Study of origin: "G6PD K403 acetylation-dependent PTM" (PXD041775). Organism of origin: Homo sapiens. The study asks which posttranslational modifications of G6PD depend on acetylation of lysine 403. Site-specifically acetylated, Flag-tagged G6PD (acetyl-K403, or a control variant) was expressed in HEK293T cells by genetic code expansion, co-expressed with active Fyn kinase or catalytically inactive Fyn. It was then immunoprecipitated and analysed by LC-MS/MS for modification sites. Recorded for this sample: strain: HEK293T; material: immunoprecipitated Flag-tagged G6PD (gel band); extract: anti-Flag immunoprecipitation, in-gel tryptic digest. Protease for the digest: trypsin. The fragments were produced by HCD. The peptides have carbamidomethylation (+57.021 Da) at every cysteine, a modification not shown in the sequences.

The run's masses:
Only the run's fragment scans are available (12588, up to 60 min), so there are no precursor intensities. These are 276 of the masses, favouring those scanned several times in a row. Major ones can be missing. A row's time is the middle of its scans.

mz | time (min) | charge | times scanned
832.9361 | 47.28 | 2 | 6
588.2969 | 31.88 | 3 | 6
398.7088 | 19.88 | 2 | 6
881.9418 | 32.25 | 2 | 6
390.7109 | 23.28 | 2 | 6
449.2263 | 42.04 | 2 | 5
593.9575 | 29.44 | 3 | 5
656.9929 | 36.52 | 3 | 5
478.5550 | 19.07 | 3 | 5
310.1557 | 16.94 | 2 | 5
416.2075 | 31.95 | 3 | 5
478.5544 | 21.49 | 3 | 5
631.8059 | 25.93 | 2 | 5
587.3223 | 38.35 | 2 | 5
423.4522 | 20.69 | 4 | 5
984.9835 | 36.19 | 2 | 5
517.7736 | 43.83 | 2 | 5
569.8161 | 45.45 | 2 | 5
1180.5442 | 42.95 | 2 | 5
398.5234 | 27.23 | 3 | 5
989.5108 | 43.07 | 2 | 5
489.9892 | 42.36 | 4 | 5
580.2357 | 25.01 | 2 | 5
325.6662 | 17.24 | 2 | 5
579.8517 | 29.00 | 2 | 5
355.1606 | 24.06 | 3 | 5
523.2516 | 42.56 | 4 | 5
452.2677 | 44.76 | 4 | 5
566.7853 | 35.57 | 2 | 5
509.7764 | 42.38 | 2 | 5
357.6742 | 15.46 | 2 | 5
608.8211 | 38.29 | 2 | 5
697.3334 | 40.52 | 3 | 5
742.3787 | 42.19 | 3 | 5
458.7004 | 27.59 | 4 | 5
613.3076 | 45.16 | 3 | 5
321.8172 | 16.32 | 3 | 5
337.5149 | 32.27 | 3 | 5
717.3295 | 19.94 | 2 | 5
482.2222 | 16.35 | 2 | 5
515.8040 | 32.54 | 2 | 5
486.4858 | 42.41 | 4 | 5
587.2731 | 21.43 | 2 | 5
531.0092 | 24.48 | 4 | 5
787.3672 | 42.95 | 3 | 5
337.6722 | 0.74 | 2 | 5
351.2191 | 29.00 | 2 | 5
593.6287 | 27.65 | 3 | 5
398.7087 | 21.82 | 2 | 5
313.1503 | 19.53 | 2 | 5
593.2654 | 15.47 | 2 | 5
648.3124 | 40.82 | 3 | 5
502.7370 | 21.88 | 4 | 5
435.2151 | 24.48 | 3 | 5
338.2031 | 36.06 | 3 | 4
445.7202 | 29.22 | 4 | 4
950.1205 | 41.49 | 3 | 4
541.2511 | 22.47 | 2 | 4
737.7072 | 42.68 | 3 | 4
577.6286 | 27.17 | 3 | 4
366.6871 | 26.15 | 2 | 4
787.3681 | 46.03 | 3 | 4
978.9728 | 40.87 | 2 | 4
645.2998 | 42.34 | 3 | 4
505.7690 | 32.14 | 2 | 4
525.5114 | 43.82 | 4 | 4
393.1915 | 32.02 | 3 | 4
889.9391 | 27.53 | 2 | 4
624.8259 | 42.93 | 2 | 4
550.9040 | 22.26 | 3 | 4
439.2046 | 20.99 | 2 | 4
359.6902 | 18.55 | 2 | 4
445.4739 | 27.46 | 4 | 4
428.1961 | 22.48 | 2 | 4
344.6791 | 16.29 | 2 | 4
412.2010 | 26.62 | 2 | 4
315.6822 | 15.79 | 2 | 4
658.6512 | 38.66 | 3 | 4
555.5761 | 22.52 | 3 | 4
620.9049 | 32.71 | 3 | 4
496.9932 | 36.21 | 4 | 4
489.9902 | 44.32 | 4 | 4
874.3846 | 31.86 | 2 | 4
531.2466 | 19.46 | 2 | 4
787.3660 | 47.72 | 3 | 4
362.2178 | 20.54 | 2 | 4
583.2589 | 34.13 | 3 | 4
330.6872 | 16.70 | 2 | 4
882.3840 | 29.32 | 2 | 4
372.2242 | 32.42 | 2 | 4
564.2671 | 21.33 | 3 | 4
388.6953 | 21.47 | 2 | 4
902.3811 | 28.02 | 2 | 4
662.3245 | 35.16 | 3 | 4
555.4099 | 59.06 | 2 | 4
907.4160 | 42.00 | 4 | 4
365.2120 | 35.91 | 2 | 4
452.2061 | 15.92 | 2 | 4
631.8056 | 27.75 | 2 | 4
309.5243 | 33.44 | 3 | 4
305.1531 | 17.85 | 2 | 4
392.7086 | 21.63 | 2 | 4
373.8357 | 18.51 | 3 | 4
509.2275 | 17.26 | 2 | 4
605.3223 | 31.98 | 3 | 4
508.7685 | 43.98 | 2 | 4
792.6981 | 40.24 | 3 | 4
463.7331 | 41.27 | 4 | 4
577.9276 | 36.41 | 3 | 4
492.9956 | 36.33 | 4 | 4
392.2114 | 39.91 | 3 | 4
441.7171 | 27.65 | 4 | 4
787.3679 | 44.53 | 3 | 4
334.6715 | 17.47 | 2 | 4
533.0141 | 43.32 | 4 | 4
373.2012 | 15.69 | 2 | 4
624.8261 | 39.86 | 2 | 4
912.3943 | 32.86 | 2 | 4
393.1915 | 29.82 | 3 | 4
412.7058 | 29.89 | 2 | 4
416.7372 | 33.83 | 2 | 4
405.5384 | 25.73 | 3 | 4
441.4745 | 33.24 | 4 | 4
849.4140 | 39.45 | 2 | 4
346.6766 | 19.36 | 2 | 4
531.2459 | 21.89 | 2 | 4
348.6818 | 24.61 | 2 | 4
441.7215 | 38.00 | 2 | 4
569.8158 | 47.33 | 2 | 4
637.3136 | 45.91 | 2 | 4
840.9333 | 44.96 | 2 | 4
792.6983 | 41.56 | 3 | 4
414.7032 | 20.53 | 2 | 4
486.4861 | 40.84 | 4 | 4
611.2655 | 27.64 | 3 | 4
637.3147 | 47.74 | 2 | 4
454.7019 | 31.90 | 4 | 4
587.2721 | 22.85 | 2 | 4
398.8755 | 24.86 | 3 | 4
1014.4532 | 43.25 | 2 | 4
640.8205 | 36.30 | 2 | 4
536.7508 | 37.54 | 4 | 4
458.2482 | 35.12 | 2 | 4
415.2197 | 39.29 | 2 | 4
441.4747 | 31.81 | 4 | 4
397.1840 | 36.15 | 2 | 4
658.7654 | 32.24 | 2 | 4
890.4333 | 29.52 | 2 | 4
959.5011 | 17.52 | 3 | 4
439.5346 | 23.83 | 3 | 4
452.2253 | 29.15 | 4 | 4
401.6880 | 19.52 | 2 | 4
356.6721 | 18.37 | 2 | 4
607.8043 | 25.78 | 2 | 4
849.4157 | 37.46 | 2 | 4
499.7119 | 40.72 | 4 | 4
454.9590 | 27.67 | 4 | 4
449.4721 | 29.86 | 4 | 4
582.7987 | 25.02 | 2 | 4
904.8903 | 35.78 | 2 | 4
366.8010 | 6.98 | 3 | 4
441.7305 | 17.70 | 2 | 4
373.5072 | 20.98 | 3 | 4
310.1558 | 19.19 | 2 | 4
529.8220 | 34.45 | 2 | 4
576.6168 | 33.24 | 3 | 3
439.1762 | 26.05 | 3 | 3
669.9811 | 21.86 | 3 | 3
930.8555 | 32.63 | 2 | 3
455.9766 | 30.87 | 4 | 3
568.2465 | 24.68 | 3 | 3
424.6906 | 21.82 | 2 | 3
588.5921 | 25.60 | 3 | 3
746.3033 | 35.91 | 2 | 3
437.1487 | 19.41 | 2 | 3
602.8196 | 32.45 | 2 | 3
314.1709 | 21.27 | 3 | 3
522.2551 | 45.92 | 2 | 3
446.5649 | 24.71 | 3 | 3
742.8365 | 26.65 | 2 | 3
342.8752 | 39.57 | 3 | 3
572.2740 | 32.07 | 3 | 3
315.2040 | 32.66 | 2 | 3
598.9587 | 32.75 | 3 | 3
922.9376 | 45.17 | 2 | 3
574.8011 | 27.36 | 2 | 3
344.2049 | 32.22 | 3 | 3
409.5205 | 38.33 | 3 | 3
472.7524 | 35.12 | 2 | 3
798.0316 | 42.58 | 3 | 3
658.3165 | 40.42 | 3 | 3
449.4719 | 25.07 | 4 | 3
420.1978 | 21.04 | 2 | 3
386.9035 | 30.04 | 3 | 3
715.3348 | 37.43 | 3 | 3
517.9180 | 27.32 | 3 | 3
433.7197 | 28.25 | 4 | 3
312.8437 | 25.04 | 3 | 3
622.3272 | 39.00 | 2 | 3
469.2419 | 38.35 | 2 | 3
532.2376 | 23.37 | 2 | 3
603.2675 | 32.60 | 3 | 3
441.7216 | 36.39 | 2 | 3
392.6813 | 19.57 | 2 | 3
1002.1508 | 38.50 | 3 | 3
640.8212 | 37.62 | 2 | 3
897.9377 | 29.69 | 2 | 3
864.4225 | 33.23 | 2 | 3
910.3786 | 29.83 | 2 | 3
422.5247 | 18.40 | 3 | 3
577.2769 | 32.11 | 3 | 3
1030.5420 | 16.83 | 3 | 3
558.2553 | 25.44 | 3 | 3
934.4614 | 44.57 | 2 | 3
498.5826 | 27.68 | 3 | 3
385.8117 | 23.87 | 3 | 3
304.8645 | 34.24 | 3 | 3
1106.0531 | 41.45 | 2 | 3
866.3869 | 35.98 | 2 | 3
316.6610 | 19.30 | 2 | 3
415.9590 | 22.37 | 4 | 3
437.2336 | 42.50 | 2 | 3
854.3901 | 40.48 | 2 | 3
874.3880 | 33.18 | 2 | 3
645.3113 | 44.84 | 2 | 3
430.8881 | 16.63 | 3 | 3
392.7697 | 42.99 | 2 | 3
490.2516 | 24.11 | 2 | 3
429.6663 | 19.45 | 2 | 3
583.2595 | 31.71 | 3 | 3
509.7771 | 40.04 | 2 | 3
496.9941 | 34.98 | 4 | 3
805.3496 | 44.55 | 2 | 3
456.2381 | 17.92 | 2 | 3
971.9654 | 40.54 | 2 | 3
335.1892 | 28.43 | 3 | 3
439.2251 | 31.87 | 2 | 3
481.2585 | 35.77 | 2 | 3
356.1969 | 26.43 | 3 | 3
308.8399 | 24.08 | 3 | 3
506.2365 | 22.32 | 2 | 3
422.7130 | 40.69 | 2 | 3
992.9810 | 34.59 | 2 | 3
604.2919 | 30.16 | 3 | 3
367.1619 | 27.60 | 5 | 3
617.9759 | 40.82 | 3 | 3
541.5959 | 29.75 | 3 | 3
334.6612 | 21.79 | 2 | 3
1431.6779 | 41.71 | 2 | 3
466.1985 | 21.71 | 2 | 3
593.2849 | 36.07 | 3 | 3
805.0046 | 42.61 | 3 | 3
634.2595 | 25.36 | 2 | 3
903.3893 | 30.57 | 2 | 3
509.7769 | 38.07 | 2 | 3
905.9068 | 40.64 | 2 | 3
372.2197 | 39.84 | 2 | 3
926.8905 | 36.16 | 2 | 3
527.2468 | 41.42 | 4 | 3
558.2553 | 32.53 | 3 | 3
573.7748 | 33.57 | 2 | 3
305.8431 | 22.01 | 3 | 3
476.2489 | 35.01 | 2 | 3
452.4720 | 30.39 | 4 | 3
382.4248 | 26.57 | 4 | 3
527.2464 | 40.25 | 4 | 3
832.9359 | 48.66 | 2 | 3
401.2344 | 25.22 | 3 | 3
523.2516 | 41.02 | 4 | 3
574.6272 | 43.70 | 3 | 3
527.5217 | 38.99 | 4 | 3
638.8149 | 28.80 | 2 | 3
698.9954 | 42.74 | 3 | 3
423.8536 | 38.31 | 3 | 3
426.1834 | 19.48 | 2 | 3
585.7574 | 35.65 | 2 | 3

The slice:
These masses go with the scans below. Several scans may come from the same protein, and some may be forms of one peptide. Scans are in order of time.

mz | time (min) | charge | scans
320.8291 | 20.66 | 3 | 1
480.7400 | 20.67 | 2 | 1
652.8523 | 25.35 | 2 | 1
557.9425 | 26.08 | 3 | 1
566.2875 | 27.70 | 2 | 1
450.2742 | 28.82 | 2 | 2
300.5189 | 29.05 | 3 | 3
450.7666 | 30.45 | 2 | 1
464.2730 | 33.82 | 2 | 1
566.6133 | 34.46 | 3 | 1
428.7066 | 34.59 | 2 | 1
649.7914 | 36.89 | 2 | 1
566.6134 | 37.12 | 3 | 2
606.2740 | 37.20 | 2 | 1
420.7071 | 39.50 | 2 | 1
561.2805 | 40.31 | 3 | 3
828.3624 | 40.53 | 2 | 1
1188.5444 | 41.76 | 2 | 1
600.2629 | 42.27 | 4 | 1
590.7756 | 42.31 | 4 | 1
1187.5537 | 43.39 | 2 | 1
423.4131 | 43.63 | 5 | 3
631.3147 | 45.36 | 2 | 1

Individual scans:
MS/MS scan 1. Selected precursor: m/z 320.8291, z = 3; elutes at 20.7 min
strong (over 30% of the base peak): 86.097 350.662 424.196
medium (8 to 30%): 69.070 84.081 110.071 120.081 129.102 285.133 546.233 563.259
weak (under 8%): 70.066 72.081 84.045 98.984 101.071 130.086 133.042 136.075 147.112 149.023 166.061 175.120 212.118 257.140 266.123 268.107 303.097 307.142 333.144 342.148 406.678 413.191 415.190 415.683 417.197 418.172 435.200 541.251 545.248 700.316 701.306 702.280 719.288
Peak annotations: imm. Q-NH3 (84.05) | imm. K-NH3 (84.08) | imm. L/I (86.10) | imm. Q (101.07) | imm. H (110.07) | imm. F (120.08) | y1-H2O (129.10) | y1-NH3 (130.09) | imm. C(cam) (133.04) | y1 (147.11) | internal FH-CO (257.14) | internal HQ (266.12) | internal FH (285.13) | y2 (307.14) | y5-NH3++ (342.15) | y5++ (350.66) | internal FHQ (413.19) | y6-NH3++ (415.68) | y3-NH3 (418.17) | y6++ (424.20) | y3 (435.20) | internal FHQQ (541.25) | y4-H2O (545.25) | y4-NH3 (546.23) | y4 (563.26) | y5 (700.32)
Matches:
- IFHQQCK	99%

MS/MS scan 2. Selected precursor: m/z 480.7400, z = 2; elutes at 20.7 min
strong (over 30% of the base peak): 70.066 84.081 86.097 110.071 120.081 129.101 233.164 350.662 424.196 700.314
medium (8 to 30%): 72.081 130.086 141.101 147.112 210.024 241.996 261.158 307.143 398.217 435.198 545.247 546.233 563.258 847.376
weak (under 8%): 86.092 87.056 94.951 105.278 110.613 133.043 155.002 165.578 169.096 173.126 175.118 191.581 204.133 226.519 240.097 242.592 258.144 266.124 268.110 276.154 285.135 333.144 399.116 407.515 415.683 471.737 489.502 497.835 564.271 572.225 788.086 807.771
The same neutral mass as scan 1, in a different charge state and at about the same time. Recurring here: that scan's y1, y2, y3, y4, y5, y5++ and y6++.
Peak annotations: imm. K-NH3 (84.08) | imm. L/I (86.10) | imm. H (110.07) | imm. F (120.08) | y1-H2O (129.10) | y1-NH3 (130.09) | imm. C(cam) (133.04) | y1 (147.11) | a2 (233.16) | b2 (261.16) | internal HQ (266.12) | internal FH (285.14) | y2 (307.14) | y5++ (350.66) | b3 (398.22) | y6-NH3++ (415.68) | y6++ (424.20) | y3 (435.20) | parent-H2O++ (471.74) | y4-H2O (545.25) | y4-NH3 (546.23) | y4 (563.26) | y5 (700.31) | y6 (847.38)
Matches:
- IFHQQCK	99%

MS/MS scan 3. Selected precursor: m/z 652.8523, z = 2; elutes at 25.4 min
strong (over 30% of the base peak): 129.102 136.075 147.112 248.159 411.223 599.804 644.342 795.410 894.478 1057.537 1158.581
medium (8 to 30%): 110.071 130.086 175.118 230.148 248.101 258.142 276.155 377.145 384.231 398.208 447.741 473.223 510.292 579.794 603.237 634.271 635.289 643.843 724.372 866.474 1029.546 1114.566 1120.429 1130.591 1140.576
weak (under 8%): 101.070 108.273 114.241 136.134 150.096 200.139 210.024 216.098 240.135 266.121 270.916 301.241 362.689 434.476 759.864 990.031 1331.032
Peak annotations: imm. Q (101.07) | y1-H2O (129.10) | y1-NH3 (130.09) | imm. Y (136.08) | y1 (147.11) | y2-H2O (230.15) | y2 (248.16) | b6++ (362.69) | b3 (384.23) | b7++ (398.21) | y3 (411.22) | b8++ (447.74) | y4 (510.29) | b10++ (579.79) | parent-H2O++ (643.84) | parent-NH3++ (644.34) | b6 (724.37) | b7 (795.41) | b8 (894.48) | a9 (1029.55) | b9 (1057.54) | y10-H2O (1130.59) | b10-H2O (1140.58) | b10 (1158.58)
Matches:
- RVQPNEAVYTK	99%

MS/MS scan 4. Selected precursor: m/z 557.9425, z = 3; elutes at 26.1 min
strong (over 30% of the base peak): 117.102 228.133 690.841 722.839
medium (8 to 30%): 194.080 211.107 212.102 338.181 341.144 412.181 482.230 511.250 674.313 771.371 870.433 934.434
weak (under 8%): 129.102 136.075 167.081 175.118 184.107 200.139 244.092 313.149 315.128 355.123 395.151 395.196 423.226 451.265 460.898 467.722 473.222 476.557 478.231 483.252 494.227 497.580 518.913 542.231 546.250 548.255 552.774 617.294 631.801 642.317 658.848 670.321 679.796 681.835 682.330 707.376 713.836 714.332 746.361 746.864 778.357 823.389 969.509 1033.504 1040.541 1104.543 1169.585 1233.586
Peak annotations: y1-H2O (129.10) | imm. Y (136.08) | internal PN-CO (184.11) | a2 (200.14) | b2-NH3 (211.11) | internal PN (212.10) | b2 (228.13) | internal NE (244.09) | internal NEA (315.13) | internal PNE (341.14) | y3 (395.20) | internal PNEA (412.18) | y7++ (467.72) | y4-CH4SO (478.23) | y12+++ (482.23) | internal PNEAV (511.25) | y4 (542.23) | y9++ (552.77) | y10++ (617.29) | y11-CH4SO++ (642.32) | y5 (670.32) | y11++ (674.31) | y12-CH4SO++ (690.84) | y6-CH4SO (707.38) | y12-H2O++ (713.84) | y12-NH3++ (714.33) | y12++ (722.84) | y6 (771.37) | y13-NH3++ (778.36) | y7-CH4SO (870.43) | y7 (934.43) | y8-CH4SO (969.51) | y8 (1033.50) | y9-CH4SO (1040.54) | y9 (1104.54) | y10-CH4SO (1169.59) | y10 (1233.59)
Matches:
- VQPNEAVYTKM(+15.99)M(+15.99)TK	99%

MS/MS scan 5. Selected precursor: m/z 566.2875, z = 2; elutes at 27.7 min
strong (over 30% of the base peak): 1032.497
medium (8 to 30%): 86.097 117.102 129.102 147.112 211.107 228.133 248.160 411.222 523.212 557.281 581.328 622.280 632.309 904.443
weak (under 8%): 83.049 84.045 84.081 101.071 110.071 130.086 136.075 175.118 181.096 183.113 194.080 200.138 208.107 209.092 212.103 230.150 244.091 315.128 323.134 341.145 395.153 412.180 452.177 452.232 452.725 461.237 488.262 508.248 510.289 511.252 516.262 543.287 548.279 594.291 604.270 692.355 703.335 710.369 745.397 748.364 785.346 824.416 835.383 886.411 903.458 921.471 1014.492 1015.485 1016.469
Peak annotations: none made
Matches: no reliable match

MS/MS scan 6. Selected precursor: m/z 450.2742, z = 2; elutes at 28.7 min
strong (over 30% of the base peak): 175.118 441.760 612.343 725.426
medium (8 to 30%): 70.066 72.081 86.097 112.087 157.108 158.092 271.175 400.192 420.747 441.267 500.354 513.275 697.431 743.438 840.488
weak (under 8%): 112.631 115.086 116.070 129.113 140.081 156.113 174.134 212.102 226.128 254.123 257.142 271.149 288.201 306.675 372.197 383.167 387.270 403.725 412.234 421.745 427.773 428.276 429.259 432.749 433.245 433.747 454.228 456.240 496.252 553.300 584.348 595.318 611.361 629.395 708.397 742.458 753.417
Peak annotations: imm. V (72.08) | imm. L/I (86.10) | imm. R-NH3 (112.09) | a1 (129.11) | y1-H2O (157.11) | y1-NH3 (158.09) | y1 (175.12) | b2-NH3 (254.12) | b4++ (257.14) | b2 (271.15) | y2-NH3 (271.18) | y2 (288.20) | b5++ (306.68) | a3 (372.20) | b3-NH3 (383.17) | y3 (387.27) | b3 (400.19) | parent-H2O++ (441.27) | parent-NH3++ (441.76) | internal NELV (456.24) | b4-NH3 (496.25) | y4 (500.35) | b4 (513.28) | a5 (584.35) | b5-NH3 (595.32) | b5 (612.34) | y5 (629.40) | a6 (697.43) | b6-NH3 (708.40) | b6 (725.43) | y6 (743.44)
Matches:
- RNELVIR	99%

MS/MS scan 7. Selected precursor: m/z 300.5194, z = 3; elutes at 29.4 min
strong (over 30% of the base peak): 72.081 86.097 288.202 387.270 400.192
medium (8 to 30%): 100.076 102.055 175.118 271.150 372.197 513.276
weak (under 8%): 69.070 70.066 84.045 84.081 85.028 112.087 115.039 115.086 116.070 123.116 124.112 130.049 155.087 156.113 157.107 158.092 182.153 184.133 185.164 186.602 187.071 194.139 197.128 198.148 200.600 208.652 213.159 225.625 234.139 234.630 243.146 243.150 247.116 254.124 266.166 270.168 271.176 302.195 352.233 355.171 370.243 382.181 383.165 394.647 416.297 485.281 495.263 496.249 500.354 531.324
Same neutral mass as scan 6, at another charge. Recurring here: scan 6's b2, b3, b4, y1, y2, y3 and y4.
Peak annotations: imm. V (72.08) | imm. E-H2O (84.05) | imm. L/I (86.10) | imm. E (102.06) | imm. R-NH3 (112.09) | y1-H2O (157.11) | y1-NH3 (158.09) | y1 (175.12) | internal LV-CO (185.16) | y3++ (194.14) | b3++ (200.60) | internal LV (213.16) | b2-NH3 (254.12) | b2 (271.15) | y2-NH3 (271.18) | y2 (288.20) | y3-NH3 (370.24) | a3 (372.20) | b3-H2O (382.18) | b3-NH3 (383.17) | y3 (387.27) | b3 (400.19) | a4 (485.28) | b4-H2O (495.26) | b4-NH3 (496.25) | y4 (500.35) | b4 (513.28)
Matches:
- RNELVIR	98%

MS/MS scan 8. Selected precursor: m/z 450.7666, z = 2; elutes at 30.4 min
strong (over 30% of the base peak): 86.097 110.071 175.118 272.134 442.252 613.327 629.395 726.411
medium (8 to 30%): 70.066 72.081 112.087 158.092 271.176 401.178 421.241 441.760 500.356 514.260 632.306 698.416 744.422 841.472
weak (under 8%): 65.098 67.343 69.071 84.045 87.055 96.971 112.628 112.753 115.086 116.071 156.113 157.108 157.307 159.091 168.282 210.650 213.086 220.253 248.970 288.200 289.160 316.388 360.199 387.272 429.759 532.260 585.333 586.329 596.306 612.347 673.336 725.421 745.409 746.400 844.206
Against scan 7, this peptide measures about 0.98 Da heavier. The peaks in common include that scan's y1, y2, y3 and y4. Moved by the same mass: that scan's b2 to 272.13, b3 to 401.18, b4 to 514.26.
Peak annotations: imm. V (72.08) | imm. E-H2O (84.05) | imm. L/I (86.10) | imm. R-NH3 (112.09) | y1-H2O (157.11) | y1-NH3 (158.09) | y1 (175.12) | y2-NH3 (271.18) | b2 (272.13) | y2 (288.20) | y3 (387.27) | b3 (401.18) | parent-H2O++ (441.76) | parent-NH3++ (442.25) | y4 (500.36) | b4 (514.26) | a5 (585.33) | b5-NH3 (596.31) | b5 (613.33) | y5 (629.40) | a6 (698.42) | b6 (726.41) | y6 (744.42)
Matches:
- RN(+0.98)ELVIR	99%

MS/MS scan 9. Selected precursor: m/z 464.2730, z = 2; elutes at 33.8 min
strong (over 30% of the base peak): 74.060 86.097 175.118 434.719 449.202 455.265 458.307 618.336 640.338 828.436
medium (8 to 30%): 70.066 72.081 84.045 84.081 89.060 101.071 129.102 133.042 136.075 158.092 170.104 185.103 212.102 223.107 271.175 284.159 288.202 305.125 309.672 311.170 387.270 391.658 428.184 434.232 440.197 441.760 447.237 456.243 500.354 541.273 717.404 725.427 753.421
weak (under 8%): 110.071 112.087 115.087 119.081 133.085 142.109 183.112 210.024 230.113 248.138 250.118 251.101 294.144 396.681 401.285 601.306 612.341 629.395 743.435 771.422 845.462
Against scan 7, this peptide measures about 28.00 Da heavier. Recurring here: scan 7's y1, y2, y3 and y4. Moved by the same mass: scan 7's b3 to 428.18, b4 to 541.27.
Peak annotations: imm. V (72.08) | imm. E-H2O (84.05) | imm. L/I (86.10) | imm. R-NH3 (112.09) | y1-NH3 (158.09) | y1 (175.12) | b1 (185.10) | y2-NH3 (271.18) | y2 (288.20) | y3 (387.27) | b3 (428.18) | parent-H2O++ (455.27) | internal NELV (456.24) | y4 (500.35) | b4 (541.27) | a5 (612.34) | y5 (629.40) | b5 (640.34) | y6-H2O (725.43) | y6 (743.44) | b6 (753.42)
Matches:
- (+27.99)-RNELVIR	75%

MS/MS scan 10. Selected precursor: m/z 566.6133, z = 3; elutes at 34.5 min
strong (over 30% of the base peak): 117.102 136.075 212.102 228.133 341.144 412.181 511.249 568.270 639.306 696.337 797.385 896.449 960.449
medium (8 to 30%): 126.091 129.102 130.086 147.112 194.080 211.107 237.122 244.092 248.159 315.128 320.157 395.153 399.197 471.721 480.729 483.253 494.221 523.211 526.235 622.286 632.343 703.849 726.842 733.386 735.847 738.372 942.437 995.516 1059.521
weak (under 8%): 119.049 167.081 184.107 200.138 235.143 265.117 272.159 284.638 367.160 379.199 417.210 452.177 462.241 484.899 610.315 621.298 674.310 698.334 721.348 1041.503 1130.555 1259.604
Against scan 4, the neutral mass is about 26.01 Da heavier. Shared peaks include that scan's b2. Moved by the same mass, divided by the ion's charge: that scan's y5 to 696.34, y6 to 797.39, y7 to 960.45, y7++ to 480.73, y8 to 1059.52.
Peak annotations: imm. K(ac)-NH3 (126.09) | y1-H2O (129.10) | y1-NH3 (130.09) | imm. Y (136.08) | y1 (147.11) | internal PN-CO (184.11) | a2 (200.14) | b2-NH3 (211.11) | internal PN (212.10) | b2 (228.13) | internal YT-CO (237.12) | internal NE (244.09) | y2 (248.16) | internal YT (265.12) | internal TK(+42.01) (272.16) | internal NEA (315.13) | internal PNE (341.14) | y3 (379.20) | y6++ (399.20) | internal PNEA (412.18) | y7-H2O++ (471.72) | y7++ (480.73) | internal PNEAV (511.25) | y4 (526.24) | b5 (568.27) | b6-H2O (621.30) | b6-NH3 (622.29) | y5-CH4SO (632.34) | b6 (639.31) | internal PNEAVY (674.31) | y5 (696.34) | y12-CH4SO++ (703.85) | b7-NH3 (721.35) | y12-H2O++ (726.84) | y6-CH4SO (733.39) | y12++ (735.85) | b7 (738.37) | y6 (797.39) | y7-CH4SO (896.45) | y7-H2O (942.44) | y7 (960.45) | y8-CH4SO (995.52) | y8-H2O (1041.50) | y8 (1059.52) | y9 (1130.56) | y10 (1259.60)
Matches:
- VQPNEAVYTK(+42.01)M(+15.99)MTK	80%
- VQPNEAVYTK(+42.01)MM(+15.99)TK	10%

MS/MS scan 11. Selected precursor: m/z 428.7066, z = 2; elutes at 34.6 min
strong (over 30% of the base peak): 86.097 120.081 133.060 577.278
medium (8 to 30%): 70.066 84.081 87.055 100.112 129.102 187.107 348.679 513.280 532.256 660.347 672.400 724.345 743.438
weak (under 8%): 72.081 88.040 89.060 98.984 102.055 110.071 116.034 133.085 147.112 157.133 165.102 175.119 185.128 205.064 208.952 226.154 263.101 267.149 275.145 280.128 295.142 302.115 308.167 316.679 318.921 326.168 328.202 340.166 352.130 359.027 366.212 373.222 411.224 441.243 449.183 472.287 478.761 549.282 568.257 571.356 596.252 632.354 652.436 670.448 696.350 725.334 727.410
Peak annotations: imm. P (70.07) | imm. K-NH3 (84.08) | imm. N (87.06) | y1-NH3 (116.03) | imm. F (120.08) | y1 (133.06) | internal GM(+15.99) (205.06) | b2 (226.15) | y2-NH3 (263.10) | internal FF-CO (267.15) | y2 (280.13) | internal FF (295.14) | internal PGM(+15.99) (302.12) | internal GM(+15.99)F (352.13) | b4-CH4SO (366.21) | internal PGM(+15.99)F (449.18) | b5-CH4SO (513.28) | a5 (549.28) | b5 (577.28) | internal PGM(+15.99)FF (596.25) | b6-CH4SO (660.35) | a6 (696.35) | b6 (724.35)
Matches:
- KPGM(+15.99)FFN	65%
- KP(+15.99)GMFFN	15%

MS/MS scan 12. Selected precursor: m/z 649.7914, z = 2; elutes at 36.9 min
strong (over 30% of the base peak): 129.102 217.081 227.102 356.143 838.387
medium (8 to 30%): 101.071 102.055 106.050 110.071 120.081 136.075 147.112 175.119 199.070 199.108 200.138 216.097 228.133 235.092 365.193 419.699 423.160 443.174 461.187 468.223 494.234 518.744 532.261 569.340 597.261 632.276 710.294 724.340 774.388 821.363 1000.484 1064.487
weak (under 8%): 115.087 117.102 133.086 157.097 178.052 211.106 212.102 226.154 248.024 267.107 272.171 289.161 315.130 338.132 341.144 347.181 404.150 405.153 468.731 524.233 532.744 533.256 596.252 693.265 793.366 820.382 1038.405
Peak annotations: imm. E (102.06) | y1 (106.05) | imm. F (120.08) | y2-H2O (217.08) | b2 (226.15) | y2 (235.09) | internal PEE-H2O (338.13) | internal NPE (341.14) | internal PEE (356.14) | b7++ (419.70) | y4-H2O (443.17) | y4 (461.19) | b8++ (468.22) | b9-NH3++ (524.23) | b9++ (532.74) | internal PGM(+15.99)FF (596.25) | b10++ (597.26) | internal PGM(+15.99)FFN (710.29) | b6 (724.34) | b7-CH4SO (774.39) | b7-H2O (820.38) | b7-NH3 (821.36) | b7 (838.39) | b9-CH4SO (1000.48) | b9 (1064.49)
Matches:
- KPGM(+15.99)FFNPEES	60%
- KP(+15.99)GMFFNPEES	40%

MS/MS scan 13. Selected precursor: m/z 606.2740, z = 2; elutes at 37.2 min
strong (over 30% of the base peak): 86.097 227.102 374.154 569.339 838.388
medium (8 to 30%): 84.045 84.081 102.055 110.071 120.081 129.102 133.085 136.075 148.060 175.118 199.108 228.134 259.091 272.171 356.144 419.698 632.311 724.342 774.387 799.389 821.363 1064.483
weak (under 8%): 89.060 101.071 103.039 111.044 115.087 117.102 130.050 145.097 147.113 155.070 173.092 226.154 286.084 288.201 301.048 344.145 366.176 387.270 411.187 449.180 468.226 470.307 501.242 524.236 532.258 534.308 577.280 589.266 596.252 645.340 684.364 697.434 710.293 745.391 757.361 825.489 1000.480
Peak annotations: imm. E-H2O (84.05) | imm. K-NH3 (84.08) | imm. E (102.06) | imm. F (120.08) | y1-H2O (130.05) | y1 (148.06) | b2 (226.15) | y2-H2O (259.09) | y3-H2O (356.14) | y3 (374.15) | b7-NH3++ (411.19) | b7++ (419.70) | internal PGM(+15.99)F (449.18) | b8++ (468.23) | b9-NH3++ (524.24) | b5 (577.28) | internal PGM(+15.99)FF (596.25) | internal PGM(+15.99)FFN (710.29) | b6 (724.34) | b7-CH4SO (774.39) | b7-NH3 (821.36) | b7 (838.39) | b9-CH4SO (1000.48) | b9 (1064.48)
Matches:
- KPGM(+15.99)FFNPEE	55%
- KP(+15.99)GMFFNPEE	45%

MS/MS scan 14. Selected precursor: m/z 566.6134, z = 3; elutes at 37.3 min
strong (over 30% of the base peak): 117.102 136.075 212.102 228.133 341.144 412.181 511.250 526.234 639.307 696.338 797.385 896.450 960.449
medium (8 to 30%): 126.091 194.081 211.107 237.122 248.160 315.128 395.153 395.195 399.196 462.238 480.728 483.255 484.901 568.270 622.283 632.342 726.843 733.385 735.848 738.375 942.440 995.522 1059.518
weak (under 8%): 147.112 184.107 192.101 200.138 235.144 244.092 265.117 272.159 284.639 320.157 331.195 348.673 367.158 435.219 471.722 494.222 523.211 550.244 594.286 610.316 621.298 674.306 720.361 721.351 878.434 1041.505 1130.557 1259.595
Compared with scan 4, the neutral mass is about 26.01 Da heavier. Recurring here: scan 4's b2 and y3. Shifted by that mass, divided by the ion's charge: that scan's y5 to 696.34, y6 to 797.39, y7 to 960.45, y7++ to 480.73, y8 to 1059.52.
Peak annotations: imm. K(ac)-NH3 (126.09) | imm. Y (136.08) | y1 (147.11) | internal PN-CO (184.11) | a2 (200.14) | b2-NH3 (211.11) | internal PN (212.10) | b2 (228.13) | internal YT-CO (237.12) | internal NE (244.09) | y2 (248.16) | internal YT (265.12) | internal TK(+42.01) (272.16) | internal NEA (315.13) | y3-CH4SO (331.20) | internal PNE (341.14) | y5++ (348.67) | y3 (395.20) | y6++ (399.20) | internal PNEA (412.18) | internal YTK(+42.01) (435.22) | y4-CH4SO (462.24) | y7-H2O++ (471.72) | y7++ (480.73) | internal PNEAV (511.25) | y4 (526.23) | b5 (568.27) | b6-H2O (621.30) | b6-NH3 (622.28) | y5-CH4SO (632.34) | b6 (639.31) | y5 (696.34) | b7-H2O (720.36) | b7-NH3 (721.35) | y12-H2O++ (726.84) | y6-CH4SO (733.39) | y12++ (735.85) | b7 (738.38) | y6 (797.39) | y7-CH4SO (896.45) | y7-H2O (942.44) | y7 (960.45) | y8-CH4SO (995.52) | y8-H2O (1041.51) | y8 (1059.52) | y9 (1130.56) | y10 (1259.60)
Matches:
- VQPNEAVYTK(+42.01)MM(+15.99)TK	90%

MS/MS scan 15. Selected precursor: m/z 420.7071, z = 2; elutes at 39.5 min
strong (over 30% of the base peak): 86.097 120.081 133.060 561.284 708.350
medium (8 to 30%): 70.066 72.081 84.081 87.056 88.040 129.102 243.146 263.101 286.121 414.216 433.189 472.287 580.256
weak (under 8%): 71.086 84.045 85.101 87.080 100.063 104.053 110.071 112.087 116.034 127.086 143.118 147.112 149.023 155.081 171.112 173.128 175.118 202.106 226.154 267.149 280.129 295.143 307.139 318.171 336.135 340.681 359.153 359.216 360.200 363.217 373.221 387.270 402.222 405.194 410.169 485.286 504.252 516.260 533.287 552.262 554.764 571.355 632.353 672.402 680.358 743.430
Peak annotations: imm. P (70.07) | imm. K-NH3 (84.08) | imm. N (87.06) | imm. M (104.05) | y1-NH3 (116.03) | imm. F (120.08) | internal PG-CO (127.09) | y1 (133.06) | internal PG (155.08) | b2 (226.15) | y2-NH3 (263.10) | internal FF-CO (267.15) | y2 (280.13) | internal PGM (286.12) | internal FF (295.14) | internal GMF (336.14) | y3-NH3 (410.17) | b4 (414.22) | internal PGMF (433.19) | a5 (533.29) | b5 (561.28) | internal PGMFF (580.26) | a6 (680.36) | b6 (708.35)
Matches:
- KPGMFFN	80%

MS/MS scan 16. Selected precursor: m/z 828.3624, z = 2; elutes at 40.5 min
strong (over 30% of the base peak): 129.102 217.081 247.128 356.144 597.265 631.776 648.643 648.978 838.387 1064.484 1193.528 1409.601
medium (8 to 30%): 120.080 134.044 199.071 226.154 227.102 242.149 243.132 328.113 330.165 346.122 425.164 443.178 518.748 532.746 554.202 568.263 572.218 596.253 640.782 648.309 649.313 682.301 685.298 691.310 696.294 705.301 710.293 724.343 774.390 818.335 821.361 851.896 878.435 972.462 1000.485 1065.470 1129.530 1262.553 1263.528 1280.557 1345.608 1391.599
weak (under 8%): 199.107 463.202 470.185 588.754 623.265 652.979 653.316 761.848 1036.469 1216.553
Peak annotations: imm. F (120.08) | y1 (134.04) | internal ES-H2O (199.07) | internal PE-CO (199.11) | internal ES (217.08) | internal PE (227.10) | b2 (242.15) | internal EL (243.13) | y2 (247.13) | internal EES-H2O (328.11) | internal SEL (330.17) | internal EES (346.12) | internal PEE (356.14) | internal PEES (443.18) | y4 (463.20) | internal NPEE (470.19) | b9++ (532.75) | internal PEESE (572.22) | b10-NH3++ (588.75) | internal P(+15.99)GMFF (596.25) | b10++ (597.27) | b11-H2O++ (631.78) | b11++ (640.78) | internal PEESEL (685.30) | b12-H2O++ (696.29) | b12++ (705.30) | internal P(+15.99)GMFFN (710.29) | b6 (724.34) | b13++ (761.85) | y7 (818.34) | b7-NH3 (821.36) | b7 (838.39) | b9 (1064.48) | b10 (1193.53) | b11-H2O (1262.55) | b11-NH3 (1263.53) | b11 (1280.56) | b12-H2O (1391.60) | b12 (1409.60)
Matches:
- KP(+15.99)GMFFNPEESELD	70%
- KPGM(+15.99)FFNPEESELD	30%

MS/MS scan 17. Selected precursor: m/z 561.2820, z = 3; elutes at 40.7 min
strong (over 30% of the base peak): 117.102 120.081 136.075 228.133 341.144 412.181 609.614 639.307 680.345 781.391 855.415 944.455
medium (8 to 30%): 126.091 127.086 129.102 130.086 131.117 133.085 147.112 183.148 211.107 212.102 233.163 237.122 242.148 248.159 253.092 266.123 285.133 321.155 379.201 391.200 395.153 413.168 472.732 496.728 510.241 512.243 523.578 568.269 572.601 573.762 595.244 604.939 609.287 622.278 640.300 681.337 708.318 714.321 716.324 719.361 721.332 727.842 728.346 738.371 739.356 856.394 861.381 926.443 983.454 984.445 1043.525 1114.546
Against scan 14, this peptide measures about 15.99 Da lighter. The peaks in common include scan 14's b2, b5, b6, b7, y1 and y2. Shifted by that mass, divided by the ion's charge: scan 14's y3 to 379.20, y4 to 510.24, y5 to 680.35, y6 to 781.39, y6++ to 391.20.
Peak annotations: imm. K(ac)-NH3 (126.09) | y1-H2O (129.10) | y1-NH3 (130.09) | imm. Y (136.08) | y1 (147.11) | b2-NH3 (211.11) | internal PN (212.10) | b2 (228.13) | y2 (248.16) | internal PNE (341.14) | y3 (379.20) | y6++ (391.20) | internal PNEA (412.18) | y7++ (472.73) | y4 (510.24) | b5 (568.27) | b6-NH3 (622.28) | b6 (639.31) | y5 (680.35) | b7 (738.37) | y6 (781.39) | y7-H2O (926.44) | y7 (944.46) | y8 (1043.53)
Matches:
- VQPNEAVYTK(+42.01)MMTK	90%

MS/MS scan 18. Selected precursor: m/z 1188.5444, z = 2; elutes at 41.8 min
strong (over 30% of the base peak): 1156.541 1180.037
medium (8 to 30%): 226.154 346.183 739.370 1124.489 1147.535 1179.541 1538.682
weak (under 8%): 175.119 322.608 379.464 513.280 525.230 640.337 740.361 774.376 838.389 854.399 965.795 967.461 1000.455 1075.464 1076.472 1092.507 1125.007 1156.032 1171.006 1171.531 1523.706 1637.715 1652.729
Peak annotations: none made
Matches: unidentified

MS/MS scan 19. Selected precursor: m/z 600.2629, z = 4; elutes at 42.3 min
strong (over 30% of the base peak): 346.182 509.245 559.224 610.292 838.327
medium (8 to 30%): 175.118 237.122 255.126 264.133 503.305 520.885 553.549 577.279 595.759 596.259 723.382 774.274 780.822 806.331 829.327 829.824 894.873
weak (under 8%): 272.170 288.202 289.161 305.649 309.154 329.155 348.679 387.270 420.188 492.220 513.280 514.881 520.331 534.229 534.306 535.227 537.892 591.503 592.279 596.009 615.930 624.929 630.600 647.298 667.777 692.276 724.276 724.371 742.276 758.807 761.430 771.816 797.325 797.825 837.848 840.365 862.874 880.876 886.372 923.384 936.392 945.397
Peak annotations: y1 (175.12) | y4++ (255.13) | y2 (289.16) | y5++ (305.65) | y3-NH3 (329.16) | y3 (346.18) | y4-NH3 (492.22) | y4 (509.25) | b5 (577.28) | y5-H2O (592.28) | parent-H2O++++ (595.76) | parent-NH3++++ (596.01) | parent-NH3++++ isotope (596.26) | y5 (610.29) | y11++ (667.78) | y6 (723.38) | b12++ (724.28) | b13-H2O++ (771.82) | b13++ (780.82) | b14-H2O++ (829.33) | b14-NH3++ (829.82) | y14++ (837.85) | b14++ (838.33) | b15++ (894.87) | b16-H2O++ (936.39) | b16++ (945.40)
Matches:
- KP(+15.99)GMFFNPEESELDLTYGNR with a calcium ion in place of two protons (+37.947 Da); the site is not settled	65%
- KPGM(+15.99)FFNPEESELDLTYGNR + a calcium ion in place of two protons (+37.947 Da) (site open)	20%

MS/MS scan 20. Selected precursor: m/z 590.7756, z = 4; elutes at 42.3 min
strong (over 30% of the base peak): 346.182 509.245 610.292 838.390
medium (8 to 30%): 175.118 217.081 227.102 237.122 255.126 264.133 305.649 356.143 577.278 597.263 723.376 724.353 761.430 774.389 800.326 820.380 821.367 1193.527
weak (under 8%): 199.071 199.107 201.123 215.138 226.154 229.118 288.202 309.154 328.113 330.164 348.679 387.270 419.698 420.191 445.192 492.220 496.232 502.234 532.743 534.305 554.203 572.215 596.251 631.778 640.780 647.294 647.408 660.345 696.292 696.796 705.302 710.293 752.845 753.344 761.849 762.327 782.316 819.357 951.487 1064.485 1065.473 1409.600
Peak annotations: y1 (175.12) | internal ES-H2O (199.07) | internal PE-CO (199.11) | internal LD-CO (201.12) | internal LT (215.14) | internal ES (217.08) | b2 (226.15) | internal PE (227.10) | internal LD (229.12) | y4++ (255.13) | y5++ (305.65) | internal SEL (330.16) | y3 (346.18) | internal PEE (356.14) | b7++ (419.70) | internal SELD (445.19) | y4-NH3 (492.22) | y4 (509.25) | b9++ (532.74) | internal PEESE (572.22) | b5 (577.28) | internal PGM(+15.99)FF (596.25) | b10++ (597.26) | y5 (610.29) | b11-H2O++ (631.78) | b11++ (640.78) | b6-CH4SO (660.35) | b12-H2O++ (696.29) | b12-NH3++ (696.80) | b12++ (705.30) | internal PGM(+15.99)FFN (710.29) | y6 (723.38) | b6 (724.35) | b13-H2O++ (752.85) | b13-H2O++ isotope (753.34) | b13++ (761.85) | b7-CH4SO (774.39) | b14++ (819.36) | b7-H2O (820.38) | b7-NH3 (821.37) | b7 (838.39) | y8 (951.49) | b9 (1064.49) | b10 (1193.53) | b12 (1409.60)
Matches:
- KPGM(+15.99)FFNPEESELDLTYGNR	98%

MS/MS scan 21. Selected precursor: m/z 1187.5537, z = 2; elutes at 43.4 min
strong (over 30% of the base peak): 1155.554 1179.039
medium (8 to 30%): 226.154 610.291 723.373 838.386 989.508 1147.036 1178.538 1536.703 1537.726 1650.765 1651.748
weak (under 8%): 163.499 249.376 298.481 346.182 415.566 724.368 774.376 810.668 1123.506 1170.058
Peak annotations: y3 (346.18) | y5 (610.29) | y6 (723.37) | b7 (838.39) | y19++ (1123.51) | parent-H2O++ (1178.54) | parent-NH3++ (1179.04) | b13 (1536.70) | y14 (1650.77) | b14 (1651.75)
Matches:
- KP(+15.99)GMFFNPE(+14.02)ESELDLTYGNR	15%
- KPGM(+15.99)FFNPE(+14.02)ESELDLTYGNR	5%
- KPGM(+15.99)FFNPEE(+14.02)SELDLTYGNR	5%
- KPGM(+15.99)FFNPEESE(+14.02)LDLTYGNR	5%

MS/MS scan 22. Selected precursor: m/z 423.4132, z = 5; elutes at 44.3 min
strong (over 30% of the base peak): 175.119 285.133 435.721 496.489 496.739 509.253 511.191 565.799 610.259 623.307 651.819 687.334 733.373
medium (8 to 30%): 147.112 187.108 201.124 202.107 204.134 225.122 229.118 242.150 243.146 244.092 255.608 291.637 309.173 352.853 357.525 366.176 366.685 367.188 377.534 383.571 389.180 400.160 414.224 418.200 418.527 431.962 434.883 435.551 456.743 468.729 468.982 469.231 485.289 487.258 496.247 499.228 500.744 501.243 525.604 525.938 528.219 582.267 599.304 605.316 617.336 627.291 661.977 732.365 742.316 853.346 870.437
Peak annotations: y1 (175.12) | b2-NH3 (225.12) | b2 (242.15) | internal AGD (244.09) | y5++ (367.19) | y8+++ (377.53) | internal FHD (400.16) | y10+++ (434.88) | y6++ (435.72) | internal FHDV (499.23) | y7-NH3++ (500.74) | y7-NH3++ isotope (501.24) | y7++ (509.25) | internal QFHD (528.22) | y8++ (565.80) | y4 (605.32) | y9++ (623.31) | y10++ (651.82) | y11++ (687.33) | y5 (733.37) | y6 (870.44)
Matches:
- LQFHDVAGDIFHQQCK(+14.02)R	85%

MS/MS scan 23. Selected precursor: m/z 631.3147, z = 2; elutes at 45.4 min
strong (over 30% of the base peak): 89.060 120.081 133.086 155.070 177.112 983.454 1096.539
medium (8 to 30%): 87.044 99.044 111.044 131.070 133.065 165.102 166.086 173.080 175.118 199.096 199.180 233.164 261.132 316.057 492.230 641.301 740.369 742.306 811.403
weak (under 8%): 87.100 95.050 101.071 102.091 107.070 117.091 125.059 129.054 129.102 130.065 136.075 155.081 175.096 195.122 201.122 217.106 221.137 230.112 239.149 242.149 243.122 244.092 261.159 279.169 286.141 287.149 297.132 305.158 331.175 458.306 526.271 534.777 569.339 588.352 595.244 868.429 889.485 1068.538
Peak annotations: imm. Q (101.07) | imm. F (120.08) | y1 (166.09) | b2 (242.15) | internal AGD (244.09) | y2-H2O (261.16) | y2 (279.17) | internal DVA (286.14) | b9++ (492.23) | b4 (526.27) | b5 (641.30) | b6 (740.37) | b7 (811.40) | b8 (868.43) | b9 (983.45) | a10 (1068.54) | b10 (1096.54)
Matches:
- LQFHDVAGDIF	99%

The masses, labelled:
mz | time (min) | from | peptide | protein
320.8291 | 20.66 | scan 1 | IFHQQCK | G6PD
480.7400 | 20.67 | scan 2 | IFHQQCK | G6PD
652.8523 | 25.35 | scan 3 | RVQPNEAVYTK | G6PD
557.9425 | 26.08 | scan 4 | VQPNEAVYTKM(+15.99)M(+15.99)TK | G6PD
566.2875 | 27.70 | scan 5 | unknown | -
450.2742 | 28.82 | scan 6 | RNELVIR | G6PD
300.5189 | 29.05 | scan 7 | RNELVIR | G6PD
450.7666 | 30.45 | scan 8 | RN(+0.98)ELVIR | G6PD
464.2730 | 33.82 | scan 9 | (+27.99)-RNELVIR (uncertain) | G6PD, if the peptide is right
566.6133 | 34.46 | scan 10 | VQPNEAVYTK(+42.01)M(+15.99)MTK (site uncertain) | G6PD
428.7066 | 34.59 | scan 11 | KPGM(+15.99)FFN (uncertain) | G6PD, if the peptide is right
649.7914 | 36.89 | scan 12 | KPGM(+15.99)FFNPEES (site uncertain) | G6PD
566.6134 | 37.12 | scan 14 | VQPNEAVYTK(+42.01)MM(+15.99)TK | G6PD
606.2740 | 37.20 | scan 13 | KPGM(+15.99)FFNPEE (site uncertain) | G6PD
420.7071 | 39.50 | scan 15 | KPGMFFN (uncertain) | G6PD, if the peptide is right
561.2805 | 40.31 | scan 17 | VQPNEAVYTK(+42.01)MMTK | G6PD
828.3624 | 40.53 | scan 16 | KP(+15.99)GMFFNPEESELD (site uncertain) | G6PD
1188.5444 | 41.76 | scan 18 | unknown | -
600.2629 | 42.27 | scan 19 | KP(+15.99)GMFFNPEESELDLTYGNR and a calcium ion in place of two protons (+37.947 Da), position not fixed by the fragments (site uncertain) | G6PD
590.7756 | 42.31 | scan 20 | KPGM(+15.99)FFNPEESELDLTYGNR | G6PD
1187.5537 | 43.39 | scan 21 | KP(+15.99)GMFFNPE(+14.02)ESELDLTYGNR (only a guess) | G6PD, if the peptide is right
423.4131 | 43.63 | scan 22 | LQFHDVAGDIFHQQCK(+14.02)R | G6PD
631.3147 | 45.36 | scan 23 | LQFHDVAGDIF | G6PD

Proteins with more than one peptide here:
- Scans 1, 2, 3, 4, 6, 7, 8, 10, 12, 13, 14, 16, 17, 19, 20, 22 and 23: 10 peptides of Glucose-6-phosphate 1-dehydrogenase (G6PD, P11413). These scans cover residues 371-427 of its 515 residues. Scans 9, 11, 15 and 21 may belong here too.